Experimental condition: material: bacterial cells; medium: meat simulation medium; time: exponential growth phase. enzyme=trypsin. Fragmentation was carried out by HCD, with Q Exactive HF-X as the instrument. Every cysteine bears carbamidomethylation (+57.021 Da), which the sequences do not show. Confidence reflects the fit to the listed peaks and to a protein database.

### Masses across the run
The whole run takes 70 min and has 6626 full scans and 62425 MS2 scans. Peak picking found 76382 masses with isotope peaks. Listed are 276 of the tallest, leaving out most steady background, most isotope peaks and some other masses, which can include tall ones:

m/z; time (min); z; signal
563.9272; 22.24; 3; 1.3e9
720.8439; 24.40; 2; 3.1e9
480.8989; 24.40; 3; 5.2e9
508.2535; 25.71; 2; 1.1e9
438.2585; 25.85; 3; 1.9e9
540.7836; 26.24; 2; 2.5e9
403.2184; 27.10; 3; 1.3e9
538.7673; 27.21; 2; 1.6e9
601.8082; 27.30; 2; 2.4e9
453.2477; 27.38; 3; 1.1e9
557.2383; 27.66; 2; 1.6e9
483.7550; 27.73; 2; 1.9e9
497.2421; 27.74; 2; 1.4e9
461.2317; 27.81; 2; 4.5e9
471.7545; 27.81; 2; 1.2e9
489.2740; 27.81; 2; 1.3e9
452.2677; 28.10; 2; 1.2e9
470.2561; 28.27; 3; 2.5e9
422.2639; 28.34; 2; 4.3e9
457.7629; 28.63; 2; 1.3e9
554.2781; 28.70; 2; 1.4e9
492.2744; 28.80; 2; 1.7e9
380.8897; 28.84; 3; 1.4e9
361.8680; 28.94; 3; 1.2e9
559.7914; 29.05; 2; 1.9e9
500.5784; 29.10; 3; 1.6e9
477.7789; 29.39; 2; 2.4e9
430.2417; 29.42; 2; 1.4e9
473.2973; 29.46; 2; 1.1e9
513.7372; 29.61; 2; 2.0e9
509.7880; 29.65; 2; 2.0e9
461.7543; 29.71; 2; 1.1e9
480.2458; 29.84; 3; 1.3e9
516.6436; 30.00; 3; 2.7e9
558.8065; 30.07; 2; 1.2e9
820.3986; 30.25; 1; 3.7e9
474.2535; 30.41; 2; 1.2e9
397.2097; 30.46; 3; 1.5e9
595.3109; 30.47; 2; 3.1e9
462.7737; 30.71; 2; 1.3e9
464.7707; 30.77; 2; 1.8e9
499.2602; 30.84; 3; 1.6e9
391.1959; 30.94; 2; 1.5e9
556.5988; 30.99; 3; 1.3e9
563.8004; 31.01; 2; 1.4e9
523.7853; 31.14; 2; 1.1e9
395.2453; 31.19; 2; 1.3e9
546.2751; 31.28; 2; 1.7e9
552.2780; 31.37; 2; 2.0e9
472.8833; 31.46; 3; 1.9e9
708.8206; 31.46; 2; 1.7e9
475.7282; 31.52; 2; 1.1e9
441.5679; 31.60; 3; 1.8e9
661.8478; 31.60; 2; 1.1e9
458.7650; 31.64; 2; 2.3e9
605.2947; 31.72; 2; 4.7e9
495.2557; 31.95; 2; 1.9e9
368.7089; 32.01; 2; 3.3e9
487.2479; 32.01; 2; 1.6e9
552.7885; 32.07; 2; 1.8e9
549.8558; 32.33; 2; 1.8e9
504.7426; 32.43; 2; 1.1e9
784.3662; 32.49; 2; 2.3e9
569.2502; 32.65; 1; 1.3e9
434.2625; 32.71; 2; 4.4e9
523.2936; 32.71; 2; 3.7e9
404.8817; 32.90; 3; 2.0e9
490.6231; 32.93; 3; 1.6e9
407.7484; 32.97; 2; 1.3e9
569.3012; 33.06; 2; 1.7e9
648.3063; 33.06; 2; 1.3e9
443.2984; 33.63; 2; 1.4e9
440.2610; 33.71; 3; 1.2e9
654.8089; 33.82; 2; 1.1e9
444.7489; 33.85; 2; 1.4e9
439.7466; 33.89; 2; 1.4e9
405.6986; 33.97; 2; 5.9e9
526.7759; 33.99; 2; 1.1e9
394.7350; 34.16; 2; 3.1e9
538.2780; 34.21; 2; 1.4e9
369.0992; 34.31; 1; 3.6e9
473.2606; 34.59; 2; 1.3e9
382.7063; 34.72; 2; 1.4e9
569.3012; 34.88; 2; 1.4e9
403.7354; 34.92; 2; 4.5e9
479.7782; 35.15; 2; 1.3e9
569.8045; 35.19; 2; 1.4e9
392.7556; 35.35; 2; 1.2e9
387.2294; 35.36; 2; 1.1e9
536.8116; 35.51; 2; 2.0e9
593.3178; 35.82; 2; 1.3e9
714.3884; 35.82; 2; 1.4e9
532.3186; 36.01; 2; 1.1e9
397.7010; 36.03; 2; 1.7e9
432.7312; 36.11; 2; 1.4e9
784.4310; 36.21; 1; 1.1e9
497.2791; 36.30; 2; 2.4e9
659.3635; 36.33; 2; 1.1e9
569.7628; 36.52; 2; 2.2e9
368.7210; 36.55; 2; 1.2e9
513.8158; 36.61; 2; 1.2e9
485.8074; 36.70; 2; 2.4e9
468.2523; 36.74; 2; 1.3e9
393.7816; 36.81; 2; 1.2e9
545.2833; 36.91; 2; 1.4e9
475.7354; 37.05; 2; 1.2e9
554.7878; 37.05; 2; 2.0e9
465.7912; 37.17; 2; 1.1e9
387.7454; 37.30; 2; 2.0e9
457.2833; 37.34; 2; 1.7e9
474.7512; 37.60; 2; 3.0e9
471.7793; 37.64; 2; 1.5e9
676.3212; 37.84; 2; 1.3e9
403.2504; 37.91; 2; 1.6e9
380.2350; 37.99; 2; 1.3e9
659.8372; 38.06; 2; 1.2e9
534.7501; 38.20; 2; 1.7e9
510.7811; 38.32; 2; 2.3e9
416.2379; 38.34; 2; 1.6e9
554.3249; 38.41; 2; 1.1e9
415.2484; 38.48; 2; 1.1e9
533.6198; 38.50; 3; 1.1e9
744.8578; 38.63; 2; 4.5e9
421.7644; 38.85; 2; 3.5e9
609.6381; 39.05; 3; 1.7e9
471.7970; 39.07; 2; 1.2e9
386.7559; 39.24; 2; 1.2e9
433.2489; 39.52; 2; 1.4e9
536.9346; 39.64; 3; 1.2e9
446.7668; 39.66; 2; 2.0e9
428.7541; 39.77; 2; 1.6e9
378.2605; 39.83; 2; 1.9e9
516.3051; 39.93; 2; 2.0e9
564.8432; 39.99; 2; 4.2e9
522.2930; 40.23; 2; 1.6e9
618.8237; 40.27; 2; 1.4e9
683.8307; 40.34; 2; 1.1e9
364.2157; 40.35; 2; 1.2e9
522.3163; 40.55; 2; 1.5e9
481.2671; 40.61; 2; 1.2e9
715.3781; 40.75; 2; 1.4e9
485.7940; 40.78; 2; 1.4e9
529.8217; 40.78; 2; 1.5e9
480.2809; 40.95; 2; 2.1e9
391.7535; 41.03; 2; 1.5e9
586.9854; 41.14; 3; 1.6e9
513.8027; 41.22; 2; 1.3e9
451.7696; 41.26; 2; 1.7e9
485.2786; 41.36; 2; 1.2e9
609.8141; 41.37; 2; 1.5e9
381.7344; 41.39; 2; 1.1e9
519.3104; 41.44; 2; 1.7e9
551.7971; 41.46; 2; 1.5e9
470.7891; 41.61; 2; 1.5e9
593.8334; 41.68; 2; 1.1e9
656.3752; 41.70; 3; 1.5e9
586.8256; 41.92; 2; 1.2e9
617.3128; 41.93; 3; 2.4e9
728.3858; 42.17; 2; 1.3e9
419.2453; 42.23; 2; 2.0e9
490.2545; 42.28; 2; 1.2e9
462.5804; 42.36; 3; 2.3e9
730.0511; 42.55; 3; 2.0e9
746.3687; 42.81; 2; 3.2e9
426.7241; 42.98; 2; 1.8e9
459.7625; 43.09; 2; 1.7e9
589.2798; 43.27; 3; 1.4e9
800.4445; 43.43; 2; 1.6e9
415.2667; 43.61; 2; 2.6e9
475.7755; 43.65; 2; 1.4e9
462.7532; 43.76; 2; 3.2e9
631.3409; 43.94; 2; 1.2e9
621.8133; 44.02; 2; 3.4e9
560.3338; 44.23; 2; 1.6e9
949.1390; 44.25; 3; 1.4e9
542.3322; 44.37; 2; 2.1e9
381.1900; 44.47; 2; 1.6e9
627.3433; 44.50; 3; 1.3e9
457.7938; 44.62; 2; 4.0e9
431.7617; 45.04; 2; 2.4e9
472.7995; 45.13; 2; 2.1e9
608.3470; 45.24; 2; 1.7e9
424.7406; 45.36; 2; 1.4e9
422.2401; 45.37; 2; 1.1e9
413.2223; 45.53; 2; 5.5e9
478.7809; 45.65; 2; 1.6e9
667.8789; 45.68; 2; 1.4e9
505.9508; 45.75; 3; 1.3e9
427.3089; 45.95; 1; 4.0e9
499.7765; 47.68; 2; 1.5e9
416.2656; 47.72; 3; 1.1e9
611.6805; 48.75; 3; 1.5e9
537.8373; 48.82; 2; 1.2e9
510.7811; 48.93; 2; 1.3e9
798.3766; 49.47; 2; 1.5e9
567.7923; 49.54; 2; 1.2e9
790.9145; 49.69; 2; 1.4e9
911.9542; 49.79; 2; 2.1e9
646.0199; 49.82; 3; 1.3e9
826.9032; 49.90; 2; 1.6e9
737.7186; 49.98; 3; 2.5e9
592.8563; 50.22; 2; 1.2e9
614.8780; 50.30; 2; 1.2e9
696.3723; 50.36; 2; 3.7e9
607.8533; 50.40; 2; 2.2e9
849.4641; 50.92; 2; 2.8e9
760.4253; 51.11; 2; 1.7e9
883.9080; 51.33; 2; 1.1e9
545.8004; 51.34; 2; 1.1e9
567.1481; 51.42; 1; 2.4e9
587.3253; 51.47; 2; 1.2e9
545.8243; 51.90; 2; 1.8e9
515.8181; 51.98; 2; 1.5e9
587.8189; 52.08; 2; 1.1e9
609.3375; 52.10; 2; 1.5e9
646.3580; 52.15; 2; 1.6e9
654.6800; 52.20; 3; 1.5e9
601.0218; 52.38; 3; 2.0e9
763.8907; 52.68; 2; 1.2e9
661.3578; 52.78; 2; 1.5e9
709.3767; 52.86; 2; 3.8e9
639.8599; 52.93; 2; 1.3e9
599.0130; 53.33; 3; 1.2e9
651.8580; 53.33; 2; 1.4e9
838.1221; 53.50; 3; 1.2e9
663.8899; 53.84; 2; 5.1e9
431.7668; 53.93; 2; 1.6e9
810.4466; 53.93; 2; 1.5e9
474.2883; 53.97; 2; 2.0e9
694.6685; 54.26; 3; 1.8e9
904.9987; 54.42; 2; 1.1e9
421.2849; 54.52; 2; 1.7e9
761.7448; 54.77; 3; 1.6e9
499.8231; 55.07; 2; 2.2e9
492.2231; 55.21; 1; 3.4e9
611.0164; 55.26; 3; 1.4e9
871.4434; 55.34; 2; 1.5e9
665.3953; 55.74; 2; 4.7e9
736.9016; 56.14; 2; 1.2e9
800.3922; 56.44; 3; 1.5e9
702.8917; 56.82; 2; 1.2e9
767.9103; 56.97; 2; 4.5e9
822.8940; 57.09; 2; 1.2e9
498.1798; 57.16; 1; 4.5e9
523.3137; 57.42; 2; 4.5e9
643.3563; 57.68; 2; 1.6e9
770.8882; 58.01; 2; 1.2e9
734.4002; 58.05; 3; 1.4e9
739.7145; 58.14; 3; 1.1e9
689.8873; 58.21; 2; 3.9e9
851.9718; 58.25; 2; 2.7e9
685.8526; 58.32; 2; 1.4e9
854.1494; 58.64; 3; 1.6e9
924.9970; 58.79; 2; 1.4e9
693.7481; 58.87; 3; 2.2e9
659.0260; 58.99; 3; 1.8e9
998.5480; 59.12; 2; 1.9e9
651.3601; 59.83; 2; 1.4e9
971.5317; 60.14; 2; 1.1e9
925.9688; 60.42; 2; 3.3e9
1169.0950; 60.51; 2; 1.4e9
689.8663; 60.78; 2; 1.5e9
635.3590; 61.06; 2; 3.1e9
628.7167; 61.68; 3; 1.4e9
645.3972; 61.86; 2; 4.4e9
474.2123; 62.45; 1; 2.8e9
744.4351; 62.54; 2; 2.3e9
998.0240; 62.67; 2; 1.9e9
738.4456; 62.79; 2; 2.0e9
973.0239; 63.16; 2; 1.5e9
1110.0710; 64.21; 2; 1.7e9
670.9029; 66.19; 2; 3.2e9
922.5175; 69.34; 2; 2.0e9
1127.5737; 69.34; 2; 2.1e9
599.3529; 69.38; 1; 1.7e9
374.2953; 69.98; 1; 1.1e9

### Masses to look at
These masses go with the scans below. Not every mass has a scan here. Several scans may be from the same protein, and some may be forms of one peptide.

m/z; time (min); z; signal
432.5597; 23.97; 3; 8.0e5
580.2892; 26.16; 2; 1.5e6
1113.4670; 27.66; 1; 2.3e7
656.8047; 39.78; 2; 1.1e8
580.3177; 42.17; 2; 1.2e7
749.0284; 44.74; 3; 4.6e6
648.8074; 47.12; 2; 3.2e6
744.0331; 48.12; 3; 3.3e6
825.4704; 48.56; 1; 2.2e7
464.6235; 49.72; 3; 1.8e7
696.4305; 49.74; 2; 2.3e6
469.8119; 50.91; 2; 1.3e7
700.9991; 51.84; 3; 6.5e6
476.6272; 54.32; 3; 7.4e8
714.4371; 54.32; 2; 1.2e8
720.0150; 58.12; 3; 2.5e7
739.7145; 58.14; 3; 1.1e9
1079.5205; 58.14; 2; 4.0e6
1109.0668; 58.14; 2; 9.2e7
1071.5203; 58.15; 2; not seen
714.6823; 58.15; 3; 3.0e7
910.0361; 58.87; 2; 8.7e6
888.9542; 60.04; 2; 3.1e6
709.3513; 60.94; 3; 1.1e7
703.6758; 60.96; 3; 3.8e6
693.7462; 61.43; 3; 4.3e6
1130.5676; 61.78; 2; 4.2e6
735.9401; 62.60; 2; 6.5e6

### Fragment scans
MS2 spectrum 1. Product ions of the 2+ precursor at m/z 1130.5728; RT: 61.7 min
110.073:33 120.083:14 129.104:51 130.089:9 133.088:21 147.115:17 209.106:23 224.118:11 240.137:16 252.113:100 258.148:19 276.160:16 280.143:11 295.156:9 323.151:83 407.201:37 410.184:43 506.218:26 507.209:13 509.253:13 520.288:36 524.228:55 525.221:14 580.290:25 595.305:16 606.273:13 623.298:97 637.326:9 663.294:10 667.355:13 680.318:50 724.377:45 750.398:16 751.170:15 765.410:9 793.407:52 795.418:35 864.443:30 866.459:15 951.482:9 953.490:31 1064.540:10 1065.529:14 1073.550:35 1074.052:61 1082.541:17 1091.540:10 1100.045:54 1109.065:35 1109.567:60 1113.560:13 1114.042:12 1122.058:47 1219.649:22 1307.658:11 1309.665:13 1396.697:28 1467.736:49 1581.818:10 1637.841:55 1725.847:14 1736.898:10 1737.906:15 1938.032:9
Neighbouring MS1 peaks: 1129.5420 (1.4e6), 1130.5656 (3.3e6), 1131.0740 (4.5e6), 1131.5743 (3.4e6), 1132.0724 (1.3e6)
Sequences that fit:
1. (carb)-AHASNVGIASNLESAAGFLMEK (probable, 90%)
Matched peaks: 110.073 = imm H, 120.083 = imm F, 129.104 = y1-H2O, 130.089 = y1-NH3, 147.115 = y1, 209.106 = internal HA, 224.118 = a2, 252.113 = b2, 258.148 = y2-H2O, 276.160 = y2, 295.156 = a3, 323.151 = b3, 407.201 = y3, 410.184 = b4, 506.218 = b5-H2O, 520.288 = y4, 524.228 = b5, 595.305 = a6, 606.273 = b6-NH3, 623.298 = b6, 663.294 = b7-NH3, 667.355 = y5, 680.318 = b7, 724.377 = y6, 765.410 = a8, 793.407 = b8, 795.418 = y7, 864.443 = b9, 866.459 = y8, 951.482 = b10, 953.490 = y9, 1064.540 = y21-H2O++, 1065.529 = b11, 1073.550 = y21++, 1074.052 = y21++ 13C, 1082.541 = y10, 1122.058 = p-NH3++, 1307.658 = b13, 1309.665 = y12, 1396.697 = y13, 1467.736 = y14, 1637.841 = y16, 1736.898 = y17, 1737.906 = y17 13C

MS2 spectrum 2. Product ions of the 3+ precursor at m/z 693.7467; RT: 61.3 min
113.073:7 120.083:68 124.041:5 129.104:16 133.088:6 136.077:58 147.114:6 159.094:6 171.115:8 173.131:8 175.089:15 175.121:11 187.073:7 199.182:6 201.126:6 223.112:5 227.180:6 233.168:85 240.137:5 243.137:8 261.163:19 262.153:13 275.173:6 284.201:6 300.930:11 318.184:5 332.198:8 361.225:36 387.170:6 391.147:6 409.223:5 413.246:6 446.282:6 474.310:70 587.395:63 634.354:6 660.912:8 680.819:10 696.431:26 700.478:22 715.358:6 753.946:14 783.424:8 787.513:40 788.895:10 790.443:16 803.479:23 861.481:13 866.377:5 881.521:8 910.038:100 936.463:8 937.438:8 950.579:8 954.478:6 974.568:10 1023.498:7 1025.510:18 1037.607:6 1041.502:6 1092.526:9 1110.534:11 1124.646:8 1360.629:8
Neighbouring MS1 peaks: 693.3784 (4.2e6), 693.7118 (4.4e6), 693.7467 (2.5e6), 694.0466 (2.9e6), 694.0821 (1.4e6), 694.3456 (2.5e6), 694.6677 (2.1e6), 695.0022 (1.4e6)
Sequences that fit:
1. FIGGVVDAPERPLVAILGGAK (probable, 90%)
Matched peaks: 120.083 = imm F, 129.104 = y1-H2O, 147.114 = y1, 201.126 = y2-NH3, 233.168 = a2, 261.163 = b2, 275.173 = y3, 284.201 = internal LVA, 318.184 = b3, 332.198 = y4, 660.912 = y13++, 696.431 = y14++, 753.946 = y15++, 803.479 = y16++, 881.521 = y18++, 910.038 = y19++

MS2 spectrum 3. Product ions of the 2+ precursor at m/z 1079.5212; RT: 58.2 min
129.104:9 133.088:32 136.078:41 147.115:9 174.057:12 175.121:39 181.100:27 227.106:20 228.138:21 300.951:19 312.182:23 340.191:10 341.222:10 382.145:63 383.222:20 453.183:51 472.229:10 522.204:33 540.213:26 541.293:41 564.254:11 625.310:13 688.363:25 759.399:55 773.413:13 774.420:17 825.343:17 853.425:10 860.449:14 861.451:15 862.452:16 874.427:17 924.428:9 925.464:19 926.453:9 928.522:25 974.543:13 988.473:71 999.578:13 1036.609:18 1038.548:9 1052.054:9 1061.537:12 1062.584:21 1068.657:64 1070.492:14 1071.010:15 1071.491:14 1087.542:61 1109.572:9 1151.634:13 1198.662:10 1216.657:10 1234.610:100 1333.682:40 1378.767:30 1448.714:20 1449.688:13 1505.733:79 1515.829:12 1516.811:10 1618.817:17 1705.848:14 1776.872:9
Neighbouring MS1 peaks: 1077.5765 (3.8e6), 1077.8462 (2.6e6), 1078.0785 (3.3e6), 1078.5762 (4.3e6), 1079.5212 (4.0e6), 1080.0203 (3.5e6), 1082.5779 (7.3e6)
Sequences that fit:
1. YW(diox)ASLGDVFVNDAFGTAHR (probable, 90%)
Matched peaks: 136.078 = imm Y, 175.121 = y1, 312.182 = y2, 382.145 = b2, 383.222 = y3, 453.183 = b3, 522.204 = b4-H2O, 540.213 = b4, 541.293 = y5, 688.363 = y6, 759.399 = y7, 853.425 = y16++, 874.427 = y8, 924.428 = b8, 988.473 = y9, 1071.010 = p-NH3++, 1071.491 = b9, 1087.542 = y10, 1234.610 = y11, 1333.682 = y12, 1448.714 = y13, 1505.733 = y14, 1618.817 = y15, 1705.848 = y16

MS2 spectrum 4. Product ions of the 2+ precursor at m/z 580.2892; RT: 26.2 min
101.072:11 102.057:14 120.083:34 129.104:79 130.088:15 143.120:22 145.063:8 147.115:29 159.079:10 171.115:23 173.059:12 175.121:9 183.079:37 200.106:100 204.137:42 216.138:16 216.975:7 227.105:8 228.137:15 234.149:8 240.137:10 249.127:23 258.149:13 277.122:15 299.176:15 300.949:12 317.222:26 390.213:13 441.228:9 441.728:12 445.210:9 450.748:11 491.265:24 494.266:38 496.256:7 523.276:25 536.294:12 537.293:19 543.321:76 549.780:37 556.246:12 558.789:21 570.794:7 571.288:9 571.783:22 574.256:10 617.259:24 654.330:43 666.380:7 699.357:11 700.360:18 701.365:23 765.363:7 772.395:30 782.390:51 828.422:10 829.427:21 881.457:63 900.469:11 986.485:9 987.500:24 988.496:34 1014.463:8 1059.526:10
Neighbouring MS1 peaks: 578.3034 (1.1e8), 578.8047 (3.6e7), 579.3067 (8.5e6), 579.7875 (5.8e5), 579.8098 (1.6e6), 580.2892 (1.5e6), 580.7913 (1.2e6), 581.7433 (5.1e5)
Sequences that fit:
1. (carb)-ESKNDPELGK (probable, 85%)
Matched peaks: 102.057 = imm E, 129.104 = y1-H2O, 130.088 = y1-NH3, 145.063 = a1, 147.115 = y1, 173.059 = b1, 204.137 = y2, 317.222 = y3, 445.210 = internal SKND, 450.748 = y8++, 494.266 = y9++, 543.321 = y5, 571.288 = p-H2O++, 571.783 = p-NH3++, 617.259 = b5, 772.395 = y7

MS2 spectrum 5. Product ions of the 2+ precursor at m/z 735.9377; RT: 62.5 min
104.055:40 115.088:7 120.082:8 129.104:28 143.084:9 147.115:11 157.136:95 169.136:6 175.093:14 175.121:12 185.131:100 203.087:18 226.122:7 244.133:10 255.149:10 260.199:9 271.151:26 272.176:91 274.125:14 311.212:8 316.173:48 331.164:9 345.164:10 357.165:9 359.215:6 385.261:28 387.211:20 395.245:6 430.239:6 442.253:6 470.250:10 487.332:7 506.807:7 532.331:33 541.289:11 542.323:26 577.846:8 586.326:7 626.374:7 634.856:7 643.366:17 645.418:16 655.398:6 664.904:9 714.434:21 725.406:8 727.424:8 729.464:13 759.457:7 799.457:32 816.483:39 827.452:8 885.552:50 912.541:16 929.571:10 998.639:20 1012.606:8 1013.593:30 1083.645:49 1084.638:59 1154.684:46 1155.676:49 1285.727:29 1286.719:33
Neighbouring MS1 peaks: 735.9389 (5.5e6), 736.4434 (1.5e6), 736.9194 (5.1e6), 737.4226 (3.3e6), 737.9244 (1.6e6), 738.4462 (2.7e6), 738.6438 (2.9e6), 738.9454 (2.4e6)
Sequences that fit:
1. (carb)-VSDKIGVIENLLK (uncertain, 40%)
Matched peaks: 115.088 = a1, 129.104 = y1-H2O, 143.084 = b1, 147.115 = y1, 260.199 = y2, 487.332 = y4, 541.289 = b10-NH3++, 586.326 = b5, 664.904 = y12++, 727.424 = p-NH3++, 729.464 = y6, 885.552 = y8, 998.639 = y9

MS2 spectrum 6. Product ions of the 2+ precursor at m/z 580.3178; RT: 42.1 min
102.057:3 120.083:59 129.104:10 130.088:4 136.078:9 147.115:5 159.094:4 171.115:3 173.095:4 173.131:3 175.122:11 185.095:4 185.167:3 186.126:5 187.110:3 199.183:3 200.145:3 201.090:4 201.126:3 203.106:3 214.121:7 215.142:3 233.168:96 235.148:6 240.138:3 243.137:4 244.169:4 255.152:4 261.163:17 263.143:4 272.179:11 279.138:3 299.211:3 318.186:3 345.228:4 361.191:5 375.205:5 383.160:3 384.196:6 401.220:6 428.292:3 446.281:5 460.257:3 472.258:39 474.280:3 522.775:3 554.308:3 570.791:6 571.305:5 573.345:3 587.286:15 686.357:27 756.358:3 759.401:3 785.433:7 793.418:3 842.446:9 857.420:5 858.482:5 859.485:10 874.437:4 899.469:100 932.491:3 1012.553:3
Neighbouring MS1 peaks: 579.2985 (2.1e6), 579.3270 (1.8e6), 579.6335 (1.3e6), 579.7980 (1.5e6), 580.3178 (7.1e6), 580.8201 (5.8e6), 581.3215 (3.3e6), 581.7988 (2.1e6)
Sequences that fit:
1. FIGGVVDAPER (secure, 99%)
Matched peaks: 102.057 = imm E, 120.083 = imm F, 171.115 = internal IG, 175.122 = y1, 214.121 = internal GGV, 233.168 = a2, 261.163 = b2, 318.186 = b3, 375.205 = b4, 384.196 = y3-NH3, 401.220 = y3, 446.281 = a5, 472.258 = y4, 474.280 = b5, 571.305 = p-H2O++, 573.345 = b6, 587.286 = y5, 686.357 = y6, 785.433 = y7, 842.446 = y8, 899.469 = y9, 1012.553 = y10

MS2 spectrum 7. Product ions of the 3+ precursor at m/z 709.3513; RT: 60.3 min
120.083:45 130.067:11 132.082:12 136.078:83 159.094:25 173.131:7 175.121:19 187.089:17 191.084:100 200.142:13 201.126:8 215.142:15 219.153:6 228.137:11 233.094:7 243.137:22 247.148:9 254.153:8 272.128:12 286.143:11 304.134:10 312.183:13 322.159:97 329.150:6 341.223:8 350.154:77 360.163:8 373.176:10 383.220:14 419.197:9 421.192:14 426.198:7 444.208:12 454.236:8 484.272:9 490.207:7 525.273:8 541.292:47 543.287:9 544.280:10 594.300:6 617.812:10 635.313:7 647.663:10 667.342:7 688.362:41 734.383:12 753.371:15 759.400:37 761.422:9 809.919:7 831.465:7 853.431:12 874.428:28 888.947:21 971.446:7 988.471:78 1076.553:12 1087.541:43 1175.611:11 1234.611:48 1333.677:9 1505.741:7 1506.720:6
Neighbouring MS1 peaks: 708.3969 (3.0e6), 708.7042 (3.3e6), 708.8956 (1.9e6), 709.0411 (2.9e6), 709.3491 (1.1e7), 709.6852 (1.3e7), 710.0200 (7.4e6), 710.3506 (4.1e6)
Against scan 3, this peptide measures about 32.00 Da lighter. Recurring here: that scan's y7, y8, y9, y10, y11, y12, y14 and y16++. Moved by the same mass: scan 3's b2 to 350.154, b3 to 421.192.
Sequences that fit:
1. YWASLGDVFVNDAFGTAHR (secure, 99%)
Matched peaks: 120.083 = imm F, 136.078 = imm Y, 159.094 = imm W, 173.131 = internal SL-CO, 175.121 = y1, 201.126 = internal SL, 219.153 = internal VF-CO, 247.148 = internal VF, 272.128 = internal GDV, 286.143 = internal LGD, 312.183 = y2, 322.159 = a2, 329.150 = internal VND, 350.154 = b2, 373.176 = internal SLGD, 383.220 = y3, 419.197 = internal GDVF, 421.192 = b3, 484.272 = y4, 541.292 = y5, 544.280 = y10++, 617.812 = y11++, 667.342 = y12++, 688.362 = y6, 753.371 = y14++, 759.400 = y7, 809.919 = y15++, 853.431 = y16++, 874.428 = y8, 888.947 = y17++, 971.446 = y9-NH3, 988.471 = y9, 1087.541 = y10, 1234.611 = y11, 1333.677 = y12, 1505.741 = y14

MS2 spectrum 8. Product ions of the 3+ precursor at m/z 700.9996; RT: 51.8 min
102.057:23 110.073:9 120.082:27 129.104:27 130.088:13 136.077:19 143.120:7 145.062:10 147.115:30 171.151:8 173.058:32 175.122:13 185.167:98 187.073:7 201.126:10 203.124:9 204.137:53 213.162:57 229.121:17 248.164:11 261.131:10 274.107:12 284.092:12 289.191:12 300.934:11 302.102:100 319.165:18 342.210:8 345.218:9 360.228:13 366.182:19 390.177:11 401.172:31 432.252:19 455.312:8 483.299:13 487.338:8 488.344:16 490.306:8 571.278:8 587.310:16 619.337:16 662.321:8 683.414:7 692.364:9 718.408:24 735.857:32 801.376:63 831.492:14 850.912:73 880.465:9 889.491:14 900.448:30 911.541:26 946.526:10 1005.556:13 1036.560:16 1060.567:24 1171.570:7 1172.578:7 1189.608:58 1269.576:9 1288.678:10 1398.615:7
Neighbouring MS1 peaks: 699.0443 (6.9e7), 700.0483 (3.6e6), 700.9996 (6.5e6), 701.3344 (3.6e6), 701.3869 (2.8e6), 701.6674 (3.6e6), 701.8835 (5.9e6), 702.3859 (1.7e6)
Sequences that fit:
1. DGEVVMFENTRFEDIDGK (secure, 99%)
Matched peaks: 102.057 = imm E, 120.082 = imm F, 129.104 = y1-H2O, 130.088 = y1-NH3, 145.062 = a2, 147.115 = y1, 173.058 = b2, 187.073 = internal GE, 201.126 = internal EV-CO, 204.137 = y2, 229.121 = internal EV, 274.107 = a3, 284.092 = b3-H2O, 302.102 = b3, 319.165 = y3, 401.172 = b4, 432.252 = y4, 662.321 = y11++, 735.857 = y12++, 801.376 = y13++, 850.912 = y14++, 900.448 = y15++
Probable co-eluting peptide: IVENDIVETLEK/2 at m/z 701.39, with 213.162 = b2, 342.210 = b3, 571.278 = b5, 619.337 = y5, 718.408 = y6, 831.492 = y7, 946.526 = y8, 1060.567 = y9, 1189.608 = y10, 1288.678 = y11

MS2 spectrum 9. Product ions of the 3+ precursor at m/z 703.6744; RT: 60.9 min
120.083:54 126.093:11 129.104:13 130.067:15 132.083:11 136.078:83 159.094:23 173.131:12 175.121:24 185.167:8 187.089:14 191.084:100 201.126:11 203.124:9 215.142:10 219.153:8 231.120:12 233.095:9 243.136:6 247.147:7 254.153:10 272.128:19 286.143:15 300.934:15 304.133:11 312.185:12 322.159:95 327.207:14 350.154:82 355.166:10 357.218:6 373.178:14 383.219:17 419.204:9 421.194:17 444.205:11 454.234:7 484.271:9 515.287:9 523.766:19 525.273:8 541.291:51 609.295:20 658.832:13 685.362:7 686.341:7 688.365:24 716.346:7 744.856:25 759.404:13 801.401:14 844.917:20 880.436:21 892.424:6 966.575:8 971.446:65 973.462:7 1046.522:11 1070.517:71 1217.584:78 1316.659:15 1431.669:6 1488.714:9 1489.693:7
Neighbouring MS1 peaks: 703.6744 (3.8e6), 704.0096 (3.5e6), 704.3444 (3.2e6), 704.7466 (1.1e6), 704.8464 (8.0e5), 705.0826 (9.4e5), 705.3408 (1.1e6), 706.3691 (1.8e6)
Against scan 7, the neutral mass is about 17.03 Da lighter. The peaks in common include that scan's b3, y1, y2, y3, y4, y5, y6 and y7. Shifted by that mass, divided by the ion's charge: that scan's y9 to 971.446, y10 to 1070.517, y11 to 1217.584, y11++ to 609.295, y12 to 1316.659.
Sequences that fit:
1. YWASLGDVFVN(-nh3)DAFGTAHR (favoured, 75%)
Matched peaks: 120.083 = imm F, 136.078 = imm Y, 159.094 = imm W, 173.131 = internal SL-CO, 175.121 = y1, 201.126 = internal SL, 219.153 = internal VF-CO, 247.147 = internal VF, 272.128 = internal GDV, 286.143 = internal LGD, 312.185 = y2, 322.159 = a2, 350.154 = b2, 373.178 = internal SLGD, 383.219 = y3, 421.194 = b3, 484.271 = y4, 541.291 = y5, 609.295 = y11++, 658.832 = y12++, 688.365 = y6, 716.346 = y13++, 744.856 = y14++, 759.404 = y7, 801.401 = y15++, 844.917 = y16++, 880.436 = y17++, 892.424 = b8, 971.446 = y9, 1070.517 = y10, 1217.584 = y11, 1316.659 = y12, 1431.669 = y13, 1488.714 = y14

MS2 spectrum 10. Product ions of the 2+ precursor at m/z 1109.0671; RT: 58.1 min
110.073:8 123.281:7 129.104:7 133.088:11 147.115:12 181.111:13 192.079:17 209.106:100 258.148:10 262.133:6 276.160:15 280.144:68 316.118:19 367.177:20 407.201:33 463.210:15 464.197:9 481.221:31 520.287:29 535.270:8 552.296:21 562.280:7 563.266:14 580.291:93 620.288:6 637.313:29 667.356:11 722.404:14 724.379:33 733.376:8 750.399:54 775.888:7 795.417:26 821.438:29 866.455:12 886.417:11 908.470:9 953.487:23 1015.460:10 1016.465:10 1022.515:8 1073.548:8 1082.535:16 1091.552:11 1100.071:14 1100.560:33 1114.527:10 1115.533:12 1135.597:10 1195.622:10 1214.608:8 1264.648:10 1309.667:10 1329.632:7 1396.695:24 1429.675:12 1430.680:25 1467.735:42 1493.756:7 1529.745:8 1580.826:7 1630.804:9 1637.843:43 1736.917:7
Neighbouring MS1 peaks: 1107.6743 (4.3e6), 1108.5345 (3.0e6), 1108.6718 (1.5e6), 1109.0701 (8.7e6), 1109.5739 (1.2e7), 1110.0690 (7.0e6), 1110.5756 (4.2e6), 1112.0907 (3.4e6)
Against scan 1, the neutral mass is about 43.01 Da lighter. Shared peaks include scan 1's y9, y10, y12, y13, y14, y16, y17 and y21++. Moved by the same mass: that scan's b2 to 209.106, b3 to 280.144, b4 to 367.177, b5 to 481.221, b6 to 580.291.
Sequences that fit:
1. AHASNVGIASNLESAAGFLMEK (secure, 99%)
Matched peaks: 110.073 = imm H, 129.104 = y1-H2O, 147.115 = y1, 181.111 = a2, 209.106 = b2, 258.148 = y2-H2O, 262.133 = b3-H2O, 276.160 = y2, 280.144 = b3, 367.177 = b4, 407.201 = y3, 463.210 = b5-H2O, 464.197 = b5-NH3, 481.221 = b5, 520.287 = y4, 552.296 = a6, 562.280 = b6-H2O, 563.266 = b6-NH3, 580.291 = b6, 620.288 = b7-NH3, 637.313 = b7, 667.356 = y5, 722.404 = a8, 724.379 = y6, 733.376 = b8-NH3, 750.399 = b8, 775.888 = b17++, 795.417 = y7, 821.438 = b9, 866.455 = y8, 908.470 = b10, 953.487 = y9, 1022.515 = b11, 1073.548 = y21++, 1082.535 = y10, 1100.071 = p-H2O++, 1100.560 = p-NH3++, 1135.597 = b12, 1195.622 = y11, 1264.648 = b13, 1309.667 = y12, 1396.695 = y13, 1467.735 = y14, 1493.756 = b16, 1580.826 = y15, 1637.843 = y16, 1736.917 = y17

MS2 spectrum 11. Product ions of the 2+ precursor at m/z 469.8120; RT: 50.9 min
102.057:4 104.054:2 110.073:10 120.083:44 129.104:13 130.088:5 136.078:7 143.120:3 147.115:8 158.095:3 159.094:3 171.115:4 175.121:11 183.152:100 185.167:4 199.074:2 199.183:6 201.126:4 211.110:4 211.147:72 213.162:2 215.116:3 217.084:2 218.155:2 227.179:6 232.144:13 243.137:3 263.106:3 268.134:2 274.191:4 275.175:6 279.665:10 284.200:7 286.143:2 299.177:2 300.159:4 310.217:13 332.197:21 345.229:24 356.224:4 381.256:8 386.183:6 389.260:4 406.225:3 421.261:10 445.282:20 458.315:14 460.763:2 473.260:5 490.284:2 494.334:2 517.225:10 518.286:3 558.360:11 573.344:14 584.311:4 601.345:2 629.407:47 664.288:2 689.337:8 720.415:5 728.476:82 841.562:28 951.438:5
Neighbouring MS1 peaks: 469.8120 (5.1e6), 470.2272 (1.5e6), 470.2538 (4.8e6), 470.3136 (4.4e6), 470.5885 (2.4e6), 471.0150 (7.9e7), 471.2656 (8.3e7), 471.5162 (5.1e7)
Relative to scan 2, this peptide measures about 1140.61 Da lighter. Recurring here: scan 2's y1, y3 and y4.
Sequences that fit:
1. PLVAILGGAK (secure, 99%)
Matched peaks: 129.104 = y1-H2O, 130.088 = y1-NH3, 143.120 = internal VA-CO, 147.115 = y1, 171.115 = internal VA, 183.152 = a2, 185.167 = internal LV-CO, 199.183 = internal IL-CO, 201.126 = y2-NH3, 211.147 = b2, 213.162 = internal LV, 218.155 = y2, 227.179 = internal IL, 275.175 = y3, 284.200 = internal LVA, 299.177 = internal LGGA, 310.217 = b3, 332.197 = y4, 381.256 = b4, 445.282 = y5, 629.407 = y7, 728.476 = y8, 841.562 = y9

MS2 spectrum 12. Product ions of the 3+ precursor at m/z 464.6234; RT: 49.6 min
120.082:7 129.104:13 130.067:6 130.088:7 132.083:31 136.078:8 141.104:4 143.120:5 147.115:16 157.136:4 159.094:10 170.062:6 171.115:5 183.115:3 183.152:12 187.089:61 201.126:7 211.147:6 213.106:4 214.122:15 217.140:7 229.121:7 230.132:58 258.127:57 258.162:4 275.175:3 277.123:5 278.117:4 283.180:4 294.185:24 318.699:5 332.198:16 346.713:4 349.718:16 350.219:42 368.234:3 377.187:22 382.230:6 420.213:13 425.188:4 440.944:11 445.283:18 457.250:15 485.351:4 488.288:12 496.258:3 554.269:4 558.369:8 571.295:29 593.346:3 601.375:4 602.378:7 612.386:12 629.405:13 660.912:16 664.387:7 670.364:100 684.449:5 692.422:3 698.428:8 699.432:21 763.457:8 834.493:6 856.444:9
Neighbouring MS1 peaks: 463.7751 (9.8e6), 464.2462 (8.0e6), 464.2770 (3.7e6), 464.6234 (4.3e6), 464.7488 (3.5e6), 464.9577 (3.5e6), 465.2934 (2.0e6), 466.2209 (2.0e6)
Against scan 11, this peptide measures about 453.24 Da heavier. Shared peaks include that scan's y1, y3, y4, y5 and y7. Shifted by that mass: that scan's b2 to 664.387 (b6 here), b3 to 763.457 (b7 here), b4 to 834.493 (b8 here).
Sequences that fit:
1. APERPLVAILGGAK (secure, 99%)
Matched peaks: 129.104 = y1-H2O, 130.088 = y1-NH3, 141.104 = a2, 147.115 = y1, 201.126 = y2-NH3, 275.175 = y3, 332.198 = y4, 382.230 = b7++, 440.944 = y13+++, 445.283 = y5, 558.369 = y6, 612.386 = y12++, 629.405 = y7, 660.912 = y13++, 664.387 = b6, 763.457 = b7, 834.493 = b8

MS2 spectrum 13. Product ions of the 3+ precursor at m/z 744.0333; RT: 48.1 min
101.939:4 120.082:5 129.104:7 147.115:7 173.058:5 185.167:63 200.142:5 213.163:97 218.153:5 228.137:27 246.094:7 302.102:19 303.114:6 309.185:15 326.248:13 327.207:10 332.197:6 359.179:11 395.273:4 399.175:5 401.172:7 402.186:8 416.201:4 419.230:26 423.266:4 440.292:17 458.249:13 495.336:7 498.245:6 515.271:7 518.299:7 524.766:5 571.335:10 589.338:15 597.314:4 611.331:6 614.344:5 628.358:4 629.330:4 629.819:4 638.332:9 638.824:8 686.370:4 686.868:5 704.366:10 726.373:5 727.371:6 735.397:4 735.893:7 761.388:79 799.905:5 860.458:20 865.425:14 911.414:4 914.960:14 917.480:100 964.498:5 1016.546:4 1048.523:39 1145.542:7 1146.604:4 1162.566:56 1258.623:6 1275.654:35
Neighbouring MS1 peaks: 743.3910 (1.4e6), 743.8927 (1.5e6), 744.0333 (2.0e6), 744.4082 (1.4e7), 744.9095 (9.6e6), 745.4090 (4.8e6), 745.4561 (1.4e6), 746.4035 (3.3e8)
Sequences that fit:
1. DGEVVMFENTRFEDIDGKK at M+1 (probable, 90%)
Matched peaks: 120.082 = imm F, 129.104 = y1-H2O, 147.115 = y1, 173.058 = b2, 302.102 = b3, 401.172 = b4, 726.373 = y12++, 799.905 = y13++, 865.425 = y14++, 914.960 = y15++, 964.498 = y16++, 1048.523 = y18-H2O++

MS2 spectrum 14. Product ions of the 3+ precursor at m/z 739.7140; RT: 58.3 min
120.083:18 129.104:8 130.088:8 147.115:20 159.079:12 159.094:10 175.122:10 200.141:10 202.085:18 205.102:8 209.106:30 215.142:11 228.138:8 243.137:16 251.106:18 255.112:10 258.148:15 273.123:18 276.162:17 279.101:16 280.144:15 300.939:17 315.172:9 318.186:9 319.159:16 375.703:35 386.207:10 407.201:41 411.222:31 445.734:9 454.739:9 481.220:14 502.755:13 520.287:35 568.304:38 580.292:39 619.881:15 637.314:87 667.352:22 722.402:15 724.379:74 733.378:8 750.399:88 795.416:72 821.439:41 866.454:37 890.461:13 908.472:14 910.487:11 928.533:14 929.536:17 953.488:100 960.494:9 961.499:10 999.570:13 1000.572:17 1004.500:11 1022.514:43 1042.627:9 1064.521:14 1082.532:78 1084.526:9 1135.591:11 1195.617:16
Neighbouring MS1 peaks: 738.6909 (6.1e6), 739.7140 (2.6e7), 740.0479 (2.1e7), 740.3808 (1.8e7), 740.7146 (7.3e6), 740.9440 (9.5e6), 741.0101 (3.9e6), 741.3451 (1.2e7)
The same neutral mass as scan 10, in a different charge state and at about the same time. Shared peaks include scan 10's y4, y5, y6, y7, y8, y9, y10 and y11.
Sequences that fit:
1. AHASNVGIASNLESAAGFLMEK (secure, 99%)
Matched peaks: 120.083 = imm F, 129.104 = y1-H2O, 130.088 = y1-NH3, 147.115 = y1, 159.079 = internal AS, 200.141 = internal NL-CO, 202.085 = internal SN, 205.102 = internal GF, 209.106 = b2, 215.142 = internal LE-CO, 228.138 = internal NL, 243.137 = internal LE, 255.112 = internal ASN-H2O, 258.148 = y2-H2O, 273.123 = internal ASN, 276.162 = y2, 280.144 = b3, 315.172 = internal SNL, 318.186 = internal GFL, 319.159 = b7++, 375.703 = b8++, 386.207 = internal IASN, 407.201 = y3, 411.222 = b9++, 445.734 = b10-H2O++, 454.739 = b10++, 481.220 = b5, 502.755 = b11-H2O++, 520.287 = y4, 568.304 = b12++, 580.292 = b6, 637.314 = b7, 667.352 = y5, 722.402 = a8, 724.379 = y6, 733.378 = b8-NH3, 750.399 = b8, 795.416 = y7, 821.439 = b9, 866.454 = y8, 890.461 = b10-H2O, 908.472 = b10, 953.488 = y9, 960.494 = y19-H2O++, 1004.500 = b11-H2O, 1022.514 = b11, 1064.521 = y10-H2O, 1082.532 = y10, 1135.591 = b12, 1195.617 = y11

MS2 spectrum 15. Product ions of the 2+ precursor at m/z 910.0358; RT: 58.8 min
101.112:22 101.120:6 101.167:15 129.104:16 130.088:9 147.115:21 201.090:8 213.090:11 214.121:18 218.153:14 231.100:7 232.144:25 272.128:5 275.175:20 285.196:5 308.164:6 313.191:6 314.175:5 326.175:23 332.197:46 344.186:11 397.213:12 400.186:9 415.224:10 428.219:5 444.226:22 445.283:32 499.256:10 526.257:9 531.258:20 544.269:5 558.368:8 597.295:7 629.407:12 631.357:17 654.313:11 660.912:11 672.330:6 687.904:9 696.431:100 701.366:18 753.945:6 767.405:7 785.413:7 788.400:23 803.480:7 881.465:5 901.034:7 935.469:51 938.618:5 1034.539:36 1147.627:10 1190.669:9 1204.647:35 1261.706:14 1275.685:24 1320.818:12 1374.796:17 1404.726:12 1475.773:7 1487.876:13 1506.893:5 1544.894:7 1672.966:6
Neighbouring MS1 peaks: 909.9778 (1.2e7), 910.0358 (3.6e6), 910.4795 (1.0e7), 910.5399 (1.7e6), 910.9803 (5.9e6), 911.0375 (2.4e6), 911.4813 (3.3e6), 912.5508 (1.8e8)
Against scan 2, this peptide measures about 260.16 Da lighter. The peaks in common include scan 2's y1, y3, y4, y13++, y14++, y15++ and y16++.
Sequences that fit:
1. GGVVDAPERPLVAILGGAK (secure, 99%)
Matched peaks: 129.104 = y1-H2O, 130.088 = y1-NH3, 147.115 = y1, 214.121 = b3, 218.153 = y2, 275.175 = y3, 285.196 = a4, 313.191 = b4, 314.175 = internal VVD, 332.197 = y4, 428.219 = b5, 445.283 = y5, 499.256 = b6, 558.368 = y6, 629.407 = y7, 631.357 = b13++, 660.912 = y13++, 687.904 = b14++, 696.431 = y14++, 753.945 = y15++, 803.480 = y16++, 881.465 = b9, 901.034 = p-H2O++, 938.618 = y10, 1190.669 = b12, 1261.706 = b13, 1320.818 = y13, 1374.796 = b14, 1487.876 = b15, 1506.893 = y15, 1544.894 = b16, 1672.966 = b18

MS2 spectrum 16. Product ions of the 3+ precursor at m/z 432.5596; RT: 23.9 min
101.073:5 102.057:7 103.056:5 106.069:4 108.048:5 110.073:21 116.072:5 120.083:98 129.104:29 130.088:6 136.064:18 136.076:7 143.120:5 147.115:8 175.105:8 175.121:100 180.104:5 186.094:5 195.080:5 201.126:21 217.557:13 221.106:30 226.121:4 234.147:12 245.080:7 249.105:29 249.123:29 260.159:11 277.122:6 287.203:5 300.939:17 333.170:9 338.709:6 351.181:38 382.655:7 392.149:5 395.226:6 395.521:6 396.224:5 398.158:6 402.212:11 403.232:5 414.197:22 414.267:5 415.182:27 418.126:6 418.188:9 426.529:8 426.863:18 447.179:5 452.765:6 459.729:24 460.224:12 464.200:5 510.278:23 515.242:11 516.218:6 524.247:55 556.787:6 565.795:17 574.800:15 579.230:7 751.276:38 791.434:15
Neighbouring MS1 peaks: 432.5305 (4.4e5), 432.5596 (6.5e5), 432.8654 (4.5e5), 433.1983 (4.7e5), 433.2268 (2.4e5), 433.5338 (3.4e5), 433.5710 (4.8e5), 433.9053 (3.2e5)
Sequences that fit:
1. FEDIDGKKESK (secure, 99%)
Matched peaks: 102.057 = imm E, 120.083 = imm F, 129.104 = y1-H2O, 130.088 = y1-NH3, 147.115 = y1, 234.147 = y2, 249.123 = a2, 277.122 = b2, 338.709 = y6++, 392.149 = b3, 396.224 = y7++, 452.765 = y8++, 510.278 = y9++, 565.795 = y10-H2O++, 574.800 = y10++, 791.434 = y7

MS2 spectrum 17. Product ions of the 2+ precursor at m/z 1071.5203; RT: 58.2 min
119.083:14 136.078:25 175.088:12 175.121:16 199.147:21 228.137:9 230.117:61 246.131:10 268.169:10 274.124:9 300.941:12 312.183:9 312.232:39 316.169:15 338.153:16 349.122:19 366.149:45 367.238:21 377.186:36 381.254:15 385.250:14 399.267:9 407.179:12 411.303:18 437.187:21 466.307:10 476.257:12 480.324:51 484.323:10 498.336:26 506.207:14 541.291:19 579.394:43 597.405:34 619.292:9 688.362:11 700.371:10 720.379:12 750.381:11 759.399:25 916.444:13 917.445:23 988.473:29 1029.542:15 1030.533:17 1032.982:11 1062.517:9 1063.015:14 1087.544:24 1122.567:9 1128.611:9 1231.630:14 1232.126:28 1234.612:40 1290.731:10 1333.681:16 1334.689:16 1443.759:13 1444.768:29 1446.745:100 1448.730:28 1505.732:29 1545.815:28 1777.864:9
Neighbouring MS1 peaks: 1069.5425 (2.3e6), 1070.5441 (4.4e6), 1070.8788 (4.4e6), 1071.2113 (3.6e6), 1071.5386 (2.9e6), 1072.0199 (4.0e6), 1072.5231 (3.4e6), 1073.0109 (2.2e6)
Compared with scan 7, the neutral mass is about 15.99 Da heavier. Shared peaks include that scan's y5, y6, y7, y9, y10, y11, y12 and y14. Moved by the same mass: that scan's b2 to 366.149, b3 to 437.187.
Sequences that fit:
1. YW(ox)ASLGDVFVNDAFGTAHR (favoured, 75%)
Matched peaks: 136.078 = imm Y, 175.121 = y1, 230.117 = internal GTA, 312.183 = y2, 338.153 = a2, 366.149 = b2, 377.186 = internal AFGT, 437.187 = b3, 506.207 = b4-H2O, 541.291 = y5, 619.292 = b5-H2O, 688.362 = y6, 759.399 = y7, 988.473 = y9, 1062.517 = p-H2O++, 1063.015 = p-NH3++, 1087.544 = y10, 1234.612 = y11, 1333.681 = y12, 1334.689 = y12 13C, 1505.732 = y14

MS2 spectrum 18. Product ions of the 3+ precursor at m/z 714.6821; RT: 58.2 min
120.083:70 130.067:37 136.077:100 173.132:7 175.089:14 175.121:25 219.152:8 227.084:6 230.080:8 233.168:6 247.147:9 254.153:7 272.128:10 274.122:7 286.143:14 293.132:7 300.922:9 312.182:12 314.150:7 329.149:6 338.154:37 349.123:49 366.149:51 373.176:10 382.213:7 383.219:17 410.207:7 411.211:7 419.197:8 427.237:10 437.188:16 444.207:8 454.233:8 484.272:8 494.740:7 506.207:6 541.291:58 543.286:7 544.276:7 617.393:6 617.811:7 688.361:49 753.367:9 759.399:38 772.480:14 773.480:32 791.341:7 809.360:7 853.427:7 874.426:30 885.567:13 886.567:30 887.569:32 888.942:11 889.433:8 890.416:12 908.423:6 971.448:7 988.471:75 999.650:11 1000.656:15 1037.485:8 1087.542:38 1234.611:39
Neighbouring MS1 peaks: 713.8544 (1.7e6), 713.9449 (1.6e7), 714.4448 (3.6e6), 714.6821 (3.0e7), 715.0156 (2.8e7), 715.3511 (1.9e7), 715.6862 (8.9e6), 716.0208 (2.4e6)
Compared with scan 7, the neutral mass is about 15.99 Da heavier. The peaks in common include scan 7's y9, y10, y10++, y11, y11++, y14++, y16++ and y17++. Shifted by that mass: that scan's b2 to 366.149, b3 to 437.188.
Sequences that fit:
1. YW(ox)ASLGDVFVNDAFGTAHR (favoured, 75%)
Matched peaks: 120.083 = imm F, 136.077 = imm Y, 175.121 = y1, 219.152 = internal VF-CO, 230.080 = internal ND, 247.147 = internal VF, 272.128 = internal GDV, 274.122 = internal W(ox)A, 286.143 = internal LGD, 312.182 = y2, 329.149 = internal VND, 338.154 = a2, 366.149 = b2, 373.176 = internal SLGD, 383.219 = y3, 419.197 = internal GDVF, 437.188 = b3, 484.272 = y4, 494.740 = y9++, 506.207 = b4-H2O, 541.291 = y5, 544.276 = y10++, 617.811 = y11++, 688.361 = y6, 753.367 = y14++, 759.399 = y7, 791.341 = b7-H2O, 809.360 = b7, 853.427 = y16++, 874.426 = y8, 888.942 = y17++, 890.416 = b8-H2O, 908.423 = b8, 971.448 = y9-NH3, 988.471 = y9, 1037.485 = b9-H2O, 1087.542 = y10, 1234.611 = y11

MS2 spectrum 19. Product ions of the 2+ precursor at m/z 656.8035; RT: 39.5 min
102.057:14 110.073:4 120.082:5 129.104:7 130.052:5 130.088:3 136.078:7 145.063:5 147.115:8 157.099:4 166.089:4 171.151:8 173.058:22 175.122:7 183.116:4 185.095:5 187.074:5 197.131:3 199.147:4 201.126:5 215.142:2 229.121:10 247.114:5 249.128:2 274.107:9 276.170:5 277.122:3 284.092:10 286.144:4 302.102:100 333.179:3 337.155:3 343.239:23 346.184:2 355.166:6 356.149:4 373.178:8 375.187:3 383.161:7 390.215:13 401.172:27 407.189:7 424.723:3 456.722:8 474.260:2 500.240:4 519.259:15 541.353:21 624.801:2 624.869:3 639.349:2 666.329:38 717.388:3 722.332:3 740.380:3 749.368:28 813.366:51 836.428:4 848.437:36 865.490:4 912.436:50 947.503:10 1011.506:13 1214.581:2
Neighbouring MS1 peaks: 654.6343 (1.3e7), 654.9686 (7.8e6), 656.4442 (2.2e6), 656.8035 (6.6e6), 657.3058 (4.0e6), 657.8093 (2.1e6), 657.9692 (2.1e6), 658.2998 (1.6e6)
Against scan 8, the neutral mass is about 788.38 Da lighter. The peaks in common include that scan's b2, b3 and b4. Moved by the same mass, divided by the ion's charge: that scan's y13++ to 407.189 (y6++ here), y14++ to 456.722 (y7++ here).
Sequences that fit:
1. DGEVVM(ox)FENTR (secure, 99%)
Matched peaks: 102.057 = imm E, 120.082 = imm F, 145.063 = a2, 171.151 = internal VV-CO, 173.058 = b2, 175.122 = y1, 187.074 = internal GE, 199.147 = internal VV, 201.126 = internal EV-CO, 229.121 = internal EV, 247.114 = internal VM(ox), 249.128 = internal FE-CO, 274.107 = a3, 276.170 = y2, 277.122 = internal FE, 284.092 = b3-H2O, 286.144 = internal GEV, 302.102 = b3, 346.184 = internal VVM(ox), 373.178 = a4, 375.187 = y6-CH4SO++, 383.161 = b4-H2O, 390.215 = y3, 401.172 = b4, 407.189 = y6++, 424.723 = y7-CH4SO++, 456.722 = y7++, 500.240 = b5, 519.259 = y4, 624.801 = p-CH4SO++, 666.329 = y5, 749.368 = y6-CH4SO, 813.366 = y6, 848.437 = y7-CH4SO, 912.436 = y7, 947.503 = y8-CH4SO, 1011.506 = y8

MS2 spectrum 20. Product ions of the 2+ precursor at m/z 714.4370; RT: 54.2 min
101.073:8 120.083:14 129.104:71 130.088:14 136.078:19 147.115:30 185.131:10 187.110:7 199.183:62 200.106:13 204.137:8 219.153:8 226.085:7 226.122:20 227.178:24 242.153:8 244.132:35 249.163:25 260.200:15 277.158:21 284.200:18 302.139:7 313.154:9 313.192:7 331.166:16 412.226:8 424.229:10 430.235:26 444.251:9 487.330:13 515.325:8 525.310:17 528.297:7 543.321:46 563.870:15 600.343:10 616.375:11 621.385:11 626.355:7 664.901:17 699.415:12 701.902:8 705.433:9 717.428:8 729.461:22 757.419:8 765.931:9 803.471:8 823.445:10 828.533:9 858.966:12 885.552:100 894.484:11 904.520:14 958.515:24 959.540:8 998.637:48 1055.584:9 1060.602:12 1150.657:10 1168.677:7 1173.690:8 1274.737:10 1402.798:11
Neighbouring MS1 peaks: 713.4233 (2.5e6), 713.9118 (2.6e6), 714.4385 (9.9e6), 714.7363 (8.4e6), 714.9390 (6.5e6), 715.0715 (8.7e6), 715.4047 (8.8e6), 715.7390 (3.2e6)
Sequences that fit:
1. VSDKIGVIENLLK (secure, 99%)
Matched peaks: 129.104 = y1-H2O, 130.088 = y1-NH3, 147.115 = y1, 187.110 = b2, 199.183 = internal LL-CO, 227.178 = internal LL, 244.132 = internal DK, 260.200 = y2, 302.139 = b3, 313.154 = internal SDK-H2O, 331.166 = internal SDK, 412.226 = b4-H2O, 430.235 = b4, 444.251 = internal SDKI, 487.330 = y4, 515.325 = a5, 525.310 = b5-H2O, 528.297 = b10++, 543.321 = b5, 563.870 = y10++, 600.343 = b6, 616.375 = y5, 621.385 = y11++, 664.901 = y12++, 699.415 = b7, 705.433 = p-H2O++, 729.461 = y6, 828.533 = y7, 885.552 = y8, 998.637 = y9, 1055.584 = b10, 1150.657 = b11-H2O, 1168.677 = b11

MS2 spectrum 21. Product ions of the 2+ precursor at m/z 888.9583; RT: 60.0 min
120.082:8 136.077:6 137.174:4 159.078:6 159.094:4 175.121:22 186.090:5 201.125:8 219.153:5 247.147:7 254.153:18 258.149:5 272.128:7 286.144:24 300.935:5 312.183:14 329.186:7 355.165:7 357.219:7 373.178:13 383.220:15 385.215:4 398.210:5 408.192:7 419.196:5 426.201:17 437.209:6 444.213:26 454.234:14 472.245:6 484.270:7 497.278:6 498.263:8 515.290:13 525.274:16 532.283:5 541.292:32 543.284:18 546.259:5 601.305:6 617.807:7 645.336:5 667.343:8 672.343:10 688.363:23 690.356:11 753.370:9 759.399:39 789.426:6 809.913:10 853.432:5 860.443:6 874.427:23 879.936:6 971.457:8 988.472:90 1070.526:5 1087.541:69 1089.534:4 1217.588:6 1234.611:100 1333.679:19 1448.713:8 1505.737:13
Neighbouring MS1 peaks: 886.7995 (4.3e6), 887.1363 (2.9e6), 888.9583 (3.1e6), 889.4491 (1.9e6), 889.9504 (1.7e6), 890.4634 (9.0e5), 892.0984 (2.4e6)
Compared with scan 7, the neutral mass is about 349.13 Da lighter. Shared peaks include scan 7's y11, y11++, y12, y12++, y14, y14++, y15++ and y16++.
Sequences that fit:
1. ASLGDVFVNDAFGTAHR (probable, 90%)
Matched peaks: 120.082 = imm F, 159.078 = b2, 175.121 = y1, 201.125 = internal SL, 219.153 = internal VF-CO, 247.147 = internal VF, 254.153 = b3-H2O, 258.149 = internal SLG, 272.128 = internal GDV, 286.144 = internal LGD, 312.183 = y2, 329.186 = b4, 373.178 = internal SLGD, 383.220 = y3, 385.215 = internal LGDV, 419.196 = internal GDVF, 426.201 = b5-H2O, 444.213 = b5, 484.270 = y4, 515.290 = a6, 525.274 = b6-H2O, 541.292 = y5, 543.284 = b6, 617.807 = y11++, 667.343 = y12++, 672.343 = b7-H2O, 688.363 = y6, 690.356 = b7, 753.370 = y14++, 759.399 = y7, 789.426 = b8, 809.913 = y15++, 853.432 = y16++, 874.427 = y8, 879.936 = p-H2O++, 988.472 = y9, 1087.541 = y10, 1089.534 = b11, 1217.588 = y11-NH3, 1234.611 = y11, 1333.679 = y12, 1448.713 = y13, 1505.737 = y14

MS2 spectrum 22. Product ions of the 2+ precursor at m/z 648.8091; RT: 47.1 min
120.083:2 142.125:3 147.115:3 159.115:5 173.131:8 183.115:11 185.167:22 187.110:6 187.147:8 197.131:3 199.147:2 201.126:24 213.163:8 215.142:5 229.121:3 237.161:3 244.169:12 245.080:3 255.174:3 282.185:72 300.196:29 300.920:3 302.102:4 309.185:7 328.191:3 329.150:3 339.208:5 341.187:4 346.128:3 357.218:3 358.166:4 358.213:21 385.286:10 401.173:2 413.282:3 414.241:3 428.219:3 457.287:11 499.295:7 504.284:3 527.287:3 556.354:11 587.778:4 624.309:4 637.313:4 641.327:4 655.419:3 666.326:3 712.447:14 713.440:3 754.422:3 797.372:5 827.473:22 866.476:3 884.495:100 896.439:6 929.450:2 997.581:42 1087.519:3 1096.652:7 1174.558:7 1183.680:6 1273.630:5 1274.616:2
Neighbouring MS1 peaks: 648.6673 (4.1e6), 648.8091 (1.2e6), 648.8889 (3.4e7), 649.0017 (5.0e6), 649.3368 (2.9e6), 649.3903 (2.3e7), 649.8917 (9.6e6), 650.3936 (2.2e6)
Compared with scan 19, the neutral mass is about 15.99 Da lighter. Recurring here: scan 19's b3, b4 and y5. Shifted by that mass: that scan's y6 to 797.372, y7 to 896.439.
Sequences that fit:
1. DGEVVMFENTR (probable, 90%)
Matched peaks: 120.083 = imm F, 302.102 = b3, 401.173 = b4, 666.326 = y5, 797.372 = y6, 896.439 = y7
Probable co-eluting peptide: LTEDLVVSGTFYDKNDK/3 at m/z 648.67, with 147.115 = y1, 215.142 = b2, 504.284 = y4, 929.450 = y7, 1087.519 = y9, 1174.558 = y10

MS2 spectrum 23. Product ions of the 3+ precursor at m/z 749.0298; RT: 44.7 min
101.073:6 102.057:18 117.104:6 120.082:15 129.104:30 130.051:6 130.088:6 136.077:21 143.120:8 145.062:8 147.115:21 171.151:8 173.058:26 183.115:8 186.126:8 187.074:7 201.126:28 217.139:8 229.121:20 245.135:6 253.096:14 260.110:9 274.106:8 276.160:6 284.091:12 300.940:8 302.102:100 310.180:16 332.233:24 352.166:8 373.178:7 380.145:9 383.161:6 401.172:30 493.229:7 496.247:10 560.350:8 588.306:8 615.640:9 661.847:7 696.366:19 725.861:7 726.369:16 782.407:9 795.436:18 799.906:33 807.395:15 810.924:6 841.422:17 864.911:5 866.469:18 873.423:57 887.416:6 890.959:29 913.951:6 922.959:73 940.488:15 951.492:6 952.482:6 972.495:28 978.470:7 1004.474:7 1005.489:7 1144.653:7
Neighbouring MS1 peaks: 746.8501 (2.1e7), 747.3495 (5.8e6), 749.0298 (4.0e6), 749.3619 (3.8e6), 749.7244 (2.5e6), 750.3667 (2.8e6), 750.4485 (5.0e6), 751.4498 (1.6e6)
Compared with scan 19, the neutral mass is about 932.48 Da heavier. Shared peaks include that scan's b2, b3 and b4. Shifted by that mass, divided by the ion's charge: scan 19's y6++ to 873.423 (y14++ here), y7++ to 922.959 (y15++ here).
Sequences that fit:
1. DGEVVM(ox)FENTRFEDIDGKK (secure, 99%)
Matched peaks: 102.057 = imm E, 120.082 = imm F, 129.104 = y1-H2O, 130.088 = y1-NH3, 145.062 = a2, 147.115 = y1, 173.058 = b2, 186.126 = internal GK, 187.074 = internal GE, 201.126 = internal EV-CO, 229.121 = internal EV, 274.106 = a3, 284.091 = b3-H2O, 302.102 = b3, 332.233 = y3, 373.178 = a4, 383.161 = b4-H2O, 401.172 = b4, 560.350 = y5, 661.847 = y11++, 726.369 = y12++, 799.906 = y13++, 841.422 = y14-CH4SO++, 864.911 = y14-NH3++, 873.423 = y14++, 890.959 = y15-CH4SO++, 913.951 = y15-H2O++, 922.959 = y15++, 940.488 = y16-CH4SO++, 951.492 = y8, 972.495 = y16++

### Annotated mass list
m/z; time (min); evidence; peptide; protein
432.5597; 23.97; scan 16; FEDIDGKKESK; pgk
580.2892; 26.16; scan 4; (carb)-ESKNDPELGK; pgk
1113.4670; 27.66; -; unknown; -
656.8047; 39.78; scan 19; DGEVVM(ox)FENTR; pgk
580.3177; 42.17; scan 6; FIGGVVDAPER; pgk
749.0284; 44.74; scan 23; DGEVVM(ox)FENTRFEDIDGKK; pgk
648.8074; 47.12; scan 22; DGEVVMFENTR; pgk
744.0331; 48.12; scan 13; DGEVVMFENTRFEDIDGKK at M+1; pgk
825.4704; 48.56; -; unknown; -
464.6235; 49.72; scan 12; APERPLVAILGGAK; pgk
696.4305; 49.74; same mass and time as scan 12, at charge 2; APERPLVAILGGAK; pgk
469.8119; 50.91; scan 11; PLVAILGGAK; pgk
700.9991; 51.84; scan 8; DGEVVMFENTRFEDIDGK; pgk
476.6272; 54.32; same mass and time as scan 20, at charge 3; VSDKIGVIENLLK; pgk
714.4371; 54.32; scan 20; VSDKIGVIENLLK; pgk
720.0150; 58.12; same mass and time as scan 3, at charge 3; YW(diox)ASLGDVFVNDAFGTAHR; pgk
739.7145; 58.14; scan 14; AHASNVGIASNLESAAGFLMEK; pgk
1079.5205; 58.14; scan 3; YW(diox)ASLGDVFVNDAFGTAHR; pgk
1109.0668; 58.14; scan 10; AHASNVGIASNLESAAGFLMEK; pgk
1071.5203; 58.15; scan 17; YW(ox)ASLGDVFVNDAFGTAHR (uncertain); pgk, if the peptide is right
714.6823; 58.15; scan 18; YW(ox)ASLGDVFVNDAFGTAHR (uncertain); pgk, if the peptide is right
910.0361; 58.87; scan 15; GGVVDAPERPLVAILGGAK; pgk
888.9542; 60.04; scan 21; ASLGDVFVNDAFGTAHR; pgk
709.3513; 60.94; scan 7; YWASLGDVFVNDAFGTAHR; pgk
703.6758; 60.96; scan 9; YWASLGDVFVN(-nh3)DAFGTAHR (uncertain); pgk, if the peptide is right
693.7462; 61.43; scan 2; FIGGVVDAPERPLVAILGGAK; pgk
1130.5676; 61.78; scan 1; (carb)-AHASNVGIASNLESAAGFLMEK; pgk
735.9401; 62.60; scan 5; (carb)-VSDKIGVIENLLK (only a guess); pgk, if the peptide is right

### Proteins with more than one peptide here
- Scans 1, 2, 3, 4, 6, 7, 8, 10, 11, 12, 13, 14, 15, 16, 19, 20, 21, 22 and 23: 14 peptides of Phosphoglycerate kinase (pgk, A0AAW9JT32). These scans cover residues 109-178 and 182-215 of its 394 residues. Scans 5, 9, 17 and 18 may belong here too.